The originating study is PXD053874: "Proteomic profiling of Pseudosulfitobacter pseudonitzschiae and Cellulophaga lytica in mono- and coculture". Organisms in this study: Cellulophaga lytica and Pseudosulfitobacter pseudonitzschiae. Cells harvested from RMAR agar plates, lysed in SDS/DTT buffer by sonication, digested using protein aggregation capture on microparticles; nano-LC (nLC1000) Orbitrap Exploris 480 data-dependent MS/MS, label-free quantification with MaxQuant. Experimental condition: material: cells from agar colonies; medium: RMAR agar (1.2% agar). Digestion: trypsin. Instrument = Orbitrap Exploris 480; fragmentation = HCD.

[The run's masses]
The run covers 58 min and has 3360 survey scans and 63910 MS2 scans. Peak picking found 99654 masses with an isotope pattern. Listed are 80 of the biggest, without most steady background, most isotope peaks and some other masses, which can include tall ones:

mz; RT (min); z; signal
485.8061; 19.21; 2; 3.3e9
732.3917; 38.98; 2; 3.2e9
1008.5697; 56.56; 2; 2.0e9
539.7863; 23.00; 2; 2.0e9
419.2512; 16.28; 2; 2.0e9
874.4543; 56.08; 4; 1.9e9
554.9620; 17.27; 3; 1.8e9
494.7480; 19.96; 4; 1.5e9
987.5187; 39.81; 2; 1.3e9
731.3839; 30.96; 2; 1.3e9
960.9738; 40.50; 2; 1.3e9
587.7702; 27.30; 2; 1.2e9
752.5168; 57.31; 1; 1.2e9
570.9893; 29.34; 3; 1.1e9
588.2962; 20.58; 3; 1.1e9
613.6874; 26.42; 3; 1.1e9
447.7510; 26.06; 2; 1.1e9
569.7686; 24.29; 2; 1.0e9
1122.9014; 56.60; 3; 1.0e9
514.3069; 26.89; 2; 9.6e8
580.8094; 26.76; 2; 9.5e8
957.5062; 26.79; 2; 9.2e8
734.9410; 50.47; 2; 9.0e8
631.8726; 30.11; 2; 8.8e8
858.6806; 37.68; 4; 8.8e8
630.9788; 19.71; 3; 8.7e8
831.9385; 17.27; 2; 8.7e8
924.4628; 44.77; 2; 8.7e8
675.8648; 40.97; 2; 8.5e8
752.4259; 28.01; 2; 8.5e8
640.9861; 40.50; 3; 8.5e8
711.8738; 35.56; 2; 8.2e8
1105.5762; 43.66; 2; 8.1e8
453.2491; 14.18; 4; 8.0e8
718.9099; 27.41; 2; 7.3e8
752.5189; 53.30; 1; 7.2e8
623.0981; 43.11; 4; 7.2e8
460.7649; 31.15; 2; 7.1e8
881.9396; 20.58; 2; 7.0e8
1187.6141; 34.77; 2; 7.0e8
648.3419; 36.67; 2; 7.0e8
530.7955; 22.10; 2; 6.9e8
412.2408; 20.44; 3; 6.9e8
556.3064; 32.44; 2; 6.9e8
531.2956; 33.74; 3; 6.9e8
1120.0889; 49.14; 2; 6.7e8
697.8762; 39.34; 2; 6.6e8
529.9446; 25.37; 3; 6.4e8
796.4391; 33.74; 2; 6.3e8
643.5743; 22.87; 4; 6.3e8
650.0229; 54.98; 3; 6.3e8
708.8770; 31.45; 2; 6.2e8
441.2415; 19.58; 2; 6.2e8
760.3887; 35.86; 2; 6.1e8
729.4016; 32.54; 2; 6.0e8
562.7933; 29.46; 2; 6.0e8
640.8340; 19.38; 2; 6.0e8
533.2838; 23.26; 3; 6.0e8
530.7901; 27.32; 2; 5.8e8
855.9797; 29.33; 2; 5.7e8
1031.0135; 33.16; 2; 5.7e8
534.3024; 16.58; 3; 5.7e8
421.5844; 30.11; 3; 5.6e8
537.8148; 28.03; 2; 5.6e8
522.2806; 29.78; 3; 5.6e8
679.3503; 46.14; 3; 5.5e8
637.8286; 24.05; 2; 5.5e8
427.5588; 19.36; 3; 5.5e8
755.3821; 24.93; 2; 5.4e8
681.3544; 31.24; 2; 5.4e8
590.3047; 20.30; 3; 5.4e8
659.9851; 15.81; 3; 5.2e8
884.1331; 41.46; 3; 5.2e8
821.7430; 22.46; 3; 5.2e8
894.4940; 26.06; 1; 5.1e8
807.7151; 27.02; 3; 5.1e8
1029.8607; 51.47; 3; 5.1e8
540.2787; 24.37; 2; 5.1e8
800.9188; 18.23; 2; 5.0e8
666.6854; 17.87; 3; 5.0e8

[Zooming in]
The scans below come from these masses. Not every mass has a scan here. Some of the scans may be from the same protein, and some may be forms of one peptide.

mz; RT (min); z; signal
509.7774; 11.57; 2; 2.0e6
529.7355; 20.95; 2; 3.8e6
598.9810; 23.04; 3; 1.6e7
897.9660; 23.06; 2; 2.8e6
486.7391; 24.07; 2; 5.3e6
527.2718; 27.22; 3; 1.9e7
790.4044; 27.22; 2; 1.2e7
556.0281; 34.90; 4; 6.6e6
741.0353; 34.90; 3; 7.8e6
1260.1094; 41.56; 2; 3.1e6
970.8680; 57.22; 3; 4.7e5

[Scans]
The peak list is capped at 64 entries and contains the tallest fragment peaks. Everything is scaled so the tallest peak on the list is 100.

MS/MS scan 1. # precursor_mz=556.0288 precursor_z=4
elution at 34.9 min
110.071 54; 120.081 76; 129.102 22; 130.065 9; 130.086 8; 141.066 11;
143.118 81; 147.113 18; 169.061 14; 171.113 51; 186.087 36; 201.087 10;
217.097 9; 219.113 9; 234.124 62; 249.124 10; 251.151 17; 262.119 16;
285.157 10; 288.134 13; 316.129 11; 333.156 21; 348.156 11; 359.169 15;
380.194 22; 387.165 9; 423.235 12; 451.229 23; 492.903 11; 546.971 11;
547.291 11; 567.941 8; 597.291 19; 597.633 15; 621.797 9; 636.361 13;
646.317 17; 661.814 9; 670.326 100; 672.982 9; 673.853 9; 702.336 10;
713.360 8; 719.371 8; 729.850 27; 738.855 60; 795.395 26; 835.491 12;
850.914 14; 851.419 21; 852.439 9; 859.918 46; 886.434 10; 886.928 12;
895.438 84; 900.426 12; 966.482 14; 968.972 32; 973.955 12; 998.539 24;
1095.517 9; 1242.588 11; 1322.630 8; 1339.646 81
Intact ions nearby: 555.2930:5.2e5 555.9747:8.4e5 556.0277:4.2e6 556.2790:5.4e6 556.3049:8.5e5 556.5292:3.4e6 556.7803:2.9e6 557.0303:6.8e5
Peptide matches:
- VANFAEIHPFENTDRWFK (99%)
Source protein: DUF4494 domain-containing protein (Celly_2106, F0REF2)
Ion assignments: 147.113 y1 +K | 636.361 y4 +RWF | 852.439 y6 +TD | 966.482 y7 +N | 1095.517 y8 +E | 1242.588 y9 +F | 621.797 y9++ | 1339.646 y10 +P | 670.326 y10++ | 738.855 y11++ +H | 492.903 y11+++ | 795.395 y12++ +I | 859.918 y13++ +E | 895.438 y14++ +A | 597.291 y14+++ | 968.972 y15++ +F | 646.317 y15+++ | 171.113 b2 +VA | 285.157 b3 +N | 129.102 y1-H2O | 130.086 y1-NH3 | 1322.630 y10-NH3 | 661.814 y10-NH3++ | 729.850 y11-H2O++ | 850.914 y13-H2O++ | 886.434 y14-H2O++ | 886.928 y14-NH3++ | 143.118 a2 | 186.087 AN internal | 201.087 AE internal | 219.113 FA internal | 234.124 NF-CO internal | 251.151 IH internal | 262.119 NF internal | 333.156 ANF internal | 348.156 FAE internal | 380.194 EIH internal | 451.229 AEIH internal | 110.071 immonium H | 120.081 immonium F | 851.419 y13-H2O++ iso1

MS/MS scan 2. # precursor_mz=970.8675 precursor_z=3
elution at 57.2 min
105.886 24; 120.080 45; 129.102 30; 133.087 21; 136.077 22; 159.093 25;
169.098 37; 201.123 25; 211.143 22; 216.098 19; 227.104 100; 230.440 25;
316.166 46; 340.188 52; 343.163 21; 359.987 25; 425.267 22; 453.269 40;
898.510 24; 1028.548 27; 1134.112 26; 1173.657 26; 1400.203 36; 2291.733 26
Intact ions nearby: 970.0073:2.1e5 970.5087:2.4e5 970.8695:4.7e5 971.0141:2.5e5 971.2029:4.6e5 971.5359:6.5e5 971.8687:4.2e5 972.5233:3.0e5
Peptide matches: unassigned

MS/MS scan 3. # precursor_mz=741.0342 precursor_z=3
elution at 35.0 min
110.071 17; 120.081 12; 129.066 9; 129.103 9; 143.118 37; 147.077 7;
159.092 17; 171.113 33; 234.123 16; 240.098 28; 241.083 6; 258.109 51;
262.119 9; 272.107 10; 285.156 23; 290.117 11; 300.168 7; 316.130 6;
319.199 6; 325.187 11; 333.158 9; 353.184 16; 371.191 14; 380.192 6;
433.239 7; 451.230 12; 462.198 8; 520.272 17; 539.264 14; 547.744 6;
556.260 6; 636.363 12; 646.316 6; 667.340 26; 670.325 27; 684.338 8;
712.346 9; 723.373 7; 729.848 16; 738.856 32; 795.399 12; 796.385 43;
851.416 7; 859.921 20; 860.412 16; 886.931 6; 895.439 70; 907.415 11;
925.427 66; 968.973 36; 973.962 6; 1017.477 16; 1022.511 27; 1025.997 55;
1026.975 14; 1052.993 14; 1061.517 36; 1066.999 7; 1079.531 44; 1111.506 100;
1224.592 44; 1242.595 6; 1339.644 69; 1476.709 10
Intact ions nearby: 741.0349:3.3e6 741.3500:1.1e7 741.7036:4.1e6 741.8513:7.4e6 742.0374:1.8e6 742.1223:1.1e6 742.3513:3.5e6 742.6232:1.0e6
Same neutral mass as scan 1, in a different charge state and at about the same time. Shared peaks include scan 1's y10, y10++, y11++, y12++, y13++, y14++, y15++ and y15+++.
Peptide matches:
- VANFAEIHPFENTDRWFK (99%)
Source protein: DUF4494 domain-containing protein (Celly_2106, F0REF2)
Ion assignments: 636.363 y4 | 1242.595 y9 | 1339.644 y10 +P | 670.325 y10++ | 1476.709 y11 +H | 738.856 y11++ | 795.399 y12++ +I | 859.921 y13++ +E | 895.439 y14++ +A | 968.973 y15++ +F | 646.316 y15+++ | 1025.997 y16++ +N | 1061.517 y17++ +A | 171.113 b2 +VA | 285.156 b3 +N | 129.103 y1-H2O | 539.264 y8-H2O++ | 1224.592 y9-H2O | 729.848 y11-H2O++ | 886.931 y14-NH3++ | 1017.477 y16-NH3++ | 1052.993 y17-NH3++ | 143.118 a2 | 234.123 NF-CO internal | 262.119 NF internal | 333.158 ANF internal | 380.192 EIH internal | 451.230 AEIH internal | 462.198 NFAE internal | 110.071 immonium H | 120.081 immonium F | 159.092 immonium W
Probable second peptide in the scan: EQIWEEFSNATK, charge 2, m/z 741.35; its peaks: 258.109 b2 | 319.199 y3 | 371.191 b3 | 433.239 y4 | 520.272 y5 | 667.340 y6 | 796.385 y7 | 925.427 y8 | 1111.506 y9

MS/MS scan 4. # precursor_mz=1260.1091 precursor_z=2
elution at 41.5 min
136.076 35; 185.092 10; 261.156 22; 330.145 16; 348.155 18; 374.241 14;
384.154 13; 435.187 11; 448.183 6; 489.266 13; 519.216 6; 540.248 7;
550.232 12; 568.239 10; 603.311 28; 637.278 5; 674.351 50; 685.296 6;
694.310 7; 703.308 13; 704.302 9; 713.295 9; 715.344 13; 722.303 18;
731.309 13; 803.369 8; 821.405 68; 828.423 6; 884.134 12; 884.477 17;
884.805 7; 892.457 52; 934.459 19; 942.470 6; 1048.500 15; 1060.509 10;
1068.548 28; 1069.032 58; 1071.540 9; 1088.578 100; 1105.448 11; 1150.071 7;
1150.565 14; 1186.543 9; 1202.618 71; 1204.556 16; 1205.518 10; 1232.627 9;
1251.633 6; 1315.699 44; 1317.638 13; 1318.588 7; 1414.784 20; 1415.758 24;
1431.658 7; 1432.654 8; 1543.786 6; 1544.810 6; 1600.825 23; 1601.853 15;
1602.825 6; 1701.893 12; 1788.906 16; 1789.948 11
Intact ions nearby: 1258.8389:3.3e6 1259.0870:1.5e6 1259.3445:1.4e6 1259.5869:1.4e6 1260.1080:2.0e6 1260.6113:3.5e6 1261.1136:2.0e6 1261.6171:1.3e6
Peptide matches: no peptide assigned

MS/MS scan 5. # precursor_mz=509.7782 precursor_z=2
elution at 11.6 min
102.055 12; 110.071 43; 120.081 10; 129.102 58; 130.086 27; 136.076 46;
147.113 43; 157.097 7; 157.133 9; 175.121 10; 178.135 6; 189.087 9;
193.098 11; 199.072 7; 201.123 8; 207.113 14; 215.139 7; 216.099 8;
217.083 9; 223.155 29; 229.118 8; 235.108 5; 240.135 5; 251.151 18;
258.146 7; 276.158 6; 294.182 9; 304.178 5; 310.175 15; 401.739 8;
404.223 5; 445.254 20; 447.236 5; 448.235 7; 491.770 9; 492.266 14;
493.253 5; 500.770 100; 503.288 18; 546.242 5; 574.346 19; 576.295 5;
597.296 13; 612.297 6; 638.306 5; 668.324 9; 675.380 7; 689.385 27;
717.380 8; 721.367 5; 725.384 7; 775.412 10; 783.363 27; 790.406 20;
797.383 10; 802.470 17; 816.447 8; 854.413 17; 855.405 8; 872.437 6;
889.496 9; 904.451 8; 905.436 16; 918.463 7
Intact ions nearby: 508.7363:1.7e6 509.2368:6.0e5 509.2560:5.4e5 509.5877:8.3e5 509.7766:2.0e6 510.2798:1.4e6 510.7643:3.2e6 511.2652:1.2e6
Peptide matches:
- ESLDKGLEK (99%)
Source protein: Signal recognition particle receptor FtsY (ftsY, F0R9J1)
Ion assignments: 147.113 y1 +K | 276.158 y2 +E | 689.385 y6 | 802.470 y7 +L | 401.739 y7++ | 889.496 y8 +S | 445.254 y8++ | 217.083 b2 +ES | 872.437 b8 | 129.102 y1-H2O | 130.086 y1-NH3 | 258.146 y2-H2O | 199.072 b2-H2O | 612.297 b6-H2O | 725.384 b7-H2O | 855.405 b8-NH3 | 102.055 a1 | 189.087 a2 | 500.770 precursor-H2O++

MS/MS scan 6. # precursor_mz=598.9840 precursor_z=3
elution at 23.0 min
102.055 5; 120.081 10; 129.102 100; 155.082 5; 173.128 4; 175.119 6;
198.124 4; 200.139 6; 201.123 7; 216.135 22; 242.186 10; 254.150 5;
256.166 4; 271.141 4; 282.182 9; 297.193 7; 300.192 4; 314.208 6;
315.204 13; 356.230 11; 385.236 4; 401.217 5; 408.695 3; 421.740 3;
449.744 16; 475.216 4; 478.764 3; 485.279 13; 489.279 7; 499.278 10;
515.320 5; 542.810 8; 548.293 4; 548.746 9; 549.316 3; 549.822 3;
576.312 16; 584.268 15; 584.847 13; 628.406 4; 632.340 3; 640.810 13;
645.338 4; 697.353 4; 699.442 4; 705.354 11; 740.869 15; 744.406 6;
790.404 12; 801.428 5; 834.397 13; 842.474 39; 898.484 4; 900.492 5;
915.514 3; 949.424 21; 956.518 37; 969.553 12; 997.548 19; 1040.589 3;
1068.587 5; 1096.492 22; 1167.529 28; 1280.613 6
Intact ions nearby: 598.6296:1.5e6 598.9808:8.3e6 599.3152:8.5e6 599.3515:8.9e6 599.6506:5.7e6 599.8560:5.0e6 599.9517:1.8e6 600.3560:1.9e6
Peptide matches:
- SKVSLIAFDEESGKER (90%)
Source protein: DUF4494 domain-containing protein (Celly_2106, F0REF2)
Ion assignments: 175.119 y1 +R | 489.279 y4 +GKE | 576.312 y5 +S | 705.354 y6 +E | 834.397 y7 +E | 949.424 y8 +D | 475.216 y8++ | 1096.492 y9 +F | 548.746 y9++ | 1167.529 y10 +A | 584.268 y10++ | 1280.613 y11 +I | 640.810 y11++ | 697.353 y12++ +L | 740.869 y13++ +S | 790.404 y14++ +V | 216.135 b2 +SK | 315.204 b3 +V | 515.320 b5 +SL | 628.406 b6 +I | 699.442 b7 +A | 408.695 y7-H2O++ | 198.124 b2-H2O | 297.193 b3-H2O | 173.128 SL-CO internal | 201.123 SL internal | 282.182 VSL-H2O internal | 300.192 VSL internal | 314.208 SLI internal | 102.055 immonium E | 120.081 immonium F

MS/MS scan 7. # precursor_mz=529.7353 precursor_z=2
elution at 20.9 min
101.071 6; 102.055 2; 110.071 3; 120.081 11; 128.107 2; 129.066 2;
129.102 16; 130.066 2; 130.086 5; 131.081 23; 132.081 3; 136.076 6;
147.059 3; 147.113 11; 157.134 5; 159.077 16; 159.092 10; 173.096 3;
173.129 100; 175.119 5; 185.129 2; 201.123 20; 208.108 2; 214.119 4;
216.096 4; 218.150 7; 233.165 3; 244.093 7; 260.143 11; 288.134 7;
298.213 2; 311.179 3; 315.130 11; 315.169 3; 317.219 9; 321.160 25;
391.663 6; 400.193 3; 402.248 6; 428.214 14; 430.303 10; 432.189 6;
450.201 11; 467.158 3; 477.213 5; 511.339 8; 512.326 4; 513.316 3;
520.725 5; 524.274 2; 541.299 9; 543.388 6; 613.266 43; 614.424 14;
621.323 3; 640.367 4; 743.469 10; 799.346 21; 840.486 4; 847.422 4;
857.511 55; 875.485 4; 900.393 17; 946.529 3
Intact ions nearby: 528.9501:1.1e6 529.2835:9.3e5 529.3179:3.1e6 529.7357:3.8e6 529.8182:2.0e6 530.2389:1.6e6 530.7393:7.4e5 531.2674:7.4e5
Peptide matches:
- SATWYEC[+71.0371]K (90%)
Source protein: DUF4494 domain-containing protein (Celly_2106, F0REF2)
Ion assignments: 147.113 y1 +K | 321.160 y2 +C[+71.0371] | 450.201 y3 +E | 613.266 y4 +Y | 799.346 y5 +W | 900.393 y6 +T | 159.077 b2 +SA | 129.102 y1-H2O | 130.086 y1-NH3 | 432.189 y3-H2O | 391.663 y5-NH3++ | 477.213 y7-H2O++ | 131.081 a2 | 520.725 precursor-H2O++ | 467.158 YEC[+71.0371] internal | 102.055 immonium E | 136.076 immonium Y | 159.092 immonium W
Probable second peptide in the scan: TVNEAIIVAK, charge 2, m/z 529.32; its peaks: 201.123 b2 | 218.150 y2 | 315.169 b3 | 317.219 y3 | 430.303 y4 | 543.388 y5 | 614.424 y6 | 743.469 y7 | 840.486 b8 | 857.511 y8

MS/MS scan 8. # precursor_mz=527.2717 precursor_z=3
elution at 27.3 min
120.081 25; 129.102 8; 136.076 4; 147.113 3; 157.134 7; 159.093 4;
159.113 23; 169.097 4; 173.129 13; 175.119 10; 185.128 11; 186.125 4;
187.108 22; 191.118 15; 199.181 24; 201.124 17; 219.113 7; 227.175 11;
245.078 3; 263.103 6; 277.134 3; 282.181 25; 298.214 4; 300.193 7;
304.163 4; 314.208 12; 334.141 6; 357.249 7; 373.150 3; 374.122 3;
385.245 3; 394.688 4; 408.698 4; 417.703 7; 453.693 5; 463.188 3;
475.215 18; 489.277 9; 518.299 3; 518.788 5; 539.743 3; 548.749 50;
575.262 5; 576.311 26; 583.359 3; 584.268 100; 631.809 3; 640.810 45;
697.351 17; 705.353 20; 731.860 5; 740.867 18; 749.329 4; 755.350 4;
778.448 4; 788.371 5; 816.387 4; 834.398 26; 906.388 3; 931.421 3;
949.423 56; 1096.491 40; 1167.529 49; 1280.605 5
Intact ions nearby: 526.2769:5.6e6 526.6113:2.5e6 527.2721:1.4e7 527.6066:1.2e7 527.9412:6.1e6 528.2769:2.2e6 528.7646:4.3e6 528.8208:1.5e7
Against scan 6, this peptide measures about 215.14 Da lighter. The peaks in common include that scan's y9, y9++, y10, y10++, y11, y11++, y12++ and y13++.
Peptide matches:
- VSLIAFDEESGKER (99%)
Source protein: DUF4494 domain-containing protein (Celly_2106, F0REF2)
Ion assignments: 175.119 y1 +R | 304.163 y2 +E | 489.277 y4 +GK | 576.311 y5 +S | 705.353 y6 +E | 834.398 y7 +E | 417.703 y7++ | 949.423 y8 +D | 475.215 y8++ | 1096.491 y9 +F | 548.749 y9++ | 1167.529 y10 +A | 584.268 y10++ | 1280.605 y11 +I | 640.810 y11++ | 697.351 y12++ +L | 740.867 y13++ +S | 187.108 b2 +VS | 300.193 b3 +L | 816.387 y7-H2O | 408.698 y7-H2O++ | 931.421 y8-H2O | 539.743 y9-H2O++ | 575.262 y10-H2O++ | 631.809 y11-H2O++ | 731.860 y13-H2O++ | 169.097 b2-H2O | 282.181 b3-H2O | 159.113 a2 | 157.134 IA-CO internal | 173.129 SL-CO internal | 185.128 IA internal | 186.125 GK internal | 191.118 AF-CO internal | 199.181 LI-CO internal | 201.124 SL internal | 219.113 AF internal | 227.175 LI internal | 245.078 DE internal | 263.103 FD internal | 298.214 LIA internal | 314.208 SLI internal | 334.141 AFD internal | 374.122 DEE internal | 385.245 SLIA internal | 120.081 immonium F

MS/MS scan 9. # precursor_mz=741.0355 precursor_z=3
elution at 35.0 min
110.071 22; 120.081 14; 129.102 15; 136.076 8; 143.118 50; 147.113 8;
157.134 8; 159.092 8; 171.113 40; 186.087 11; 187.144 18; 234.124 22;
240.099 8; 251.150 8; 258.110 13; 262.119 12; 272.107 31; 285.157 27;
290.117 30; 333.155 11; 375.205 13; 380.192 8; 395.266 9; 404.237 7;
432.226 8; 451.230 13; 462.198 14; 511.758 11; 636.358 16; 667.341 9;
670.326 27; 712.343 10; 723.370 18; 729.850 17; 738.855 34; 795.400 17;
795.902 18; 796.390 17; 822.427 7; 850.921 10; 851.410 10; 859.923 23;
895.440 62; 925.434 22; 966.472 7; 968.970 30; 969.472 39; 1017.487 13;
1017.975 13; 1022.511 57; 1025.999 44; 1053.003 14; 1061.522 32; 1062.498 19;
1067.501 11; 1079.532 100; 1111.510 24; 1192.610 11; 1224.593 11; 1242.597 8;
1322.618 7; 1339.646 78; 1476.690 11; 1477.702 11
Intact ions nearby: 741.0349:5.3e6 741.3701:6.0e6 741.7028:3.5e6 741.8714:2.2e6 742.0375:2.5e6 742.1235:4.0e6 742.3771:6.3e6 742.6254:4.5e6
Same neutral mass as scan 1, in a different charge state and at about the same time. Shared peaks include scan 1's y9, y10, y10++, y11++, y12++, y13++, y14++ and y15++.
Peptide matches:
- VANFAEIHPFENTDRWFK (99%)
Source protein: DUF4494 domain-containing protein (Celly_2106, F0REF2)
Ion assignments: 147.113 y1 +K | 636.358 y4 +RWF | 966.472 y7 +NTD | 1242.597 y9 +FE | 1339.646 y10 +P | 670.326 y10++ | 1476.690 y11 +H | 738.855 y11++ | 795.400 y12++ +I | 859.923 y13++ +E | 895.440 y14++ +A | 968.970 y15++ +F | 1025.999 y16++ +N | 1061.522 y17++ +A | 171.113 b2 +VA | 285.157 b3 +N | 432.226 b4 +F | 129.102 y1-H2O | 1224.593 y9-H2O | 1322.618 y10-NH3 | 729.850 y11-H2O++ | 850.921 y13-H2O++ | 851.410 y13-NH3++ | 1017.487 y16-NH3++ | 1053.003 y17-NH3++ | 143.118 a2 | 186.087 AN internal | 234.124 NF-CO internal | 251.150 IH internal | 262.119 NF internal | 333.155 ANF internal | 380.192 EIH internal | 451.230 AEIH internal | 462.198 NFAE internal | 110.071 immonium H | 120.081 immonium F | 159.092 immonium W | 795.902 y12++ iso1 | 969.472 y15++ iso1 | 1477.702 y11 iso1
Probable second peptide in the scan: EQIWEEFSNATK, charge 2, m/z 741.35; its peaks: 258.110 b2 | 667.341 y6 | 796.390 y7 | 925.434 y8 | 1111.510 y9

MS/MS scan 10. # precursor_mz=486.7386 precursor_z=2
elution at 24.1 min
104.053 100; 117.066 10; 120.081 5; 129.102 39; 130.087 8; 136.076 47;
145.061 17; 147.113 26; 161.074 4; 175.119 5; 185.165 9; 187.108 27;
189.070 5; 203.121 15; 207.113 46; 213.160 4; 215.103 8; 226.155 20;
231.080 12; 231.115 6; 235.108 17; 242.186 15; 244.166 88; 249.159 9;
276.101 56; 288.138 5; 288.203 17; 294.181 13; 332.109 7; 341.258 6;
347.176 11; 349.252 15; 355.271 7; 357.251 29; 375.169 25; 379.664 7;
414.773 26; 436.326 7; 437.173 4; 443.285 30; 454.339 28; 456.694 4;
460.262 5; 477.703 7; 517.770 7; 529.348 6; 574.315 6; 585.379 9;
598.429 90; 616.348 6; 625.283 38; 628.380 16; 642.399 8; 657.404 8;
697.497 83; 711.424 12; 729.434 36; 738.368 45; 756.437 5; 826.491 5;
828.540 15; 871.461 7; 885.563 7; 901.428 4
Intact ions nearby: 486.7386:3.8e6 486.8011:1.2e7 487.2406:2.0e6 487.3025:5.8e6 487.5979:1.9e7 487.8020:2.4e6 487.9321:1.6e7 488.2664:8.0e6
Peptide matches:
- AYISDEFK (99%)
Source protein: DUF4494 domain-containing protein (Celly_2106, F0REF2)
Ion assignments: 147.113 y1 +K | 294.181 y2 +F | 625.283 y5 +SDE | 738.368 y6 +I | 901.428 y7 +Y | 235.108 b2 +AY | 129.102 y1-H2O | 130.087 y1-NH3 | 207.113 a2 | 120.081 immonium F | 136.076 immonium Y
Probable second peptide in the scan: SGMVLKLPK, charge 2, m/z 486.80; its peaks: 145.061 b2 | 244.166 y2 | 276.101 b3 | 357.251 y3 | 375.169 b4 | 598.429 y5 | 616.348 b6 | 697.497 y6 | 729.434 b7 | 826.491 b8 | 828.540 y7 | 885.563 y8

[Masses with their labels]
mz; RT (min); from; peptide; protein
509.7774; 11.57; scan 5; ESLDKGLEK; ftsY
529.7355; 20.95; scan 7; SATWYEC[+71.0371]K; DUF4494 domain-containing protein (F0REF2)
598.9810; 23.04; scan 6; SKVSLIAFDEESGKER; DUF4494 domain-containing protein (F0REF2)
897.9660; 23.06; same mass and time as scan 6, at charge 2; SKVSLIAFDEESGKER; DUF4494 domain-containing protein (F0REF2)
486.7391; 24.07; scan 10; AYISDEFK; DUF4494 domain-containing protein (F0REF2)
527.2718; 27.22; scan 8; VSLIAFDEESGKER; DUF4494 domain-containing protein (F0REF2)
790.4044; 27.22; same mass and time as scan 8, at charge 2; VSLIAFDEESGKER; DUF4494 domain-containing protein (F0REF2)
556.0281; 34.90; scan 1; VANFAEIHPFENTDRWFK; DUF4494 domain-containing protein (F0REF2)
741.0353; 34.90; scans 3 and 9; VANFAEIHPFENTDRWFK; DUF4494 domain-containing protein (F0REF2)
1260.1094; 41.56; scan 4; unknown; -
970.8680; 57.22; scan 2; unknown; -

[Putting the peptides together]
- Scans 1, 3, 6, 7, 8, 9 and 10: 5 peptides of DUF4494 domain-containing protein (Celly_2106, F0REF2). These scans cover residues 2-9, 48-55 and 61-94 of its 193 residues.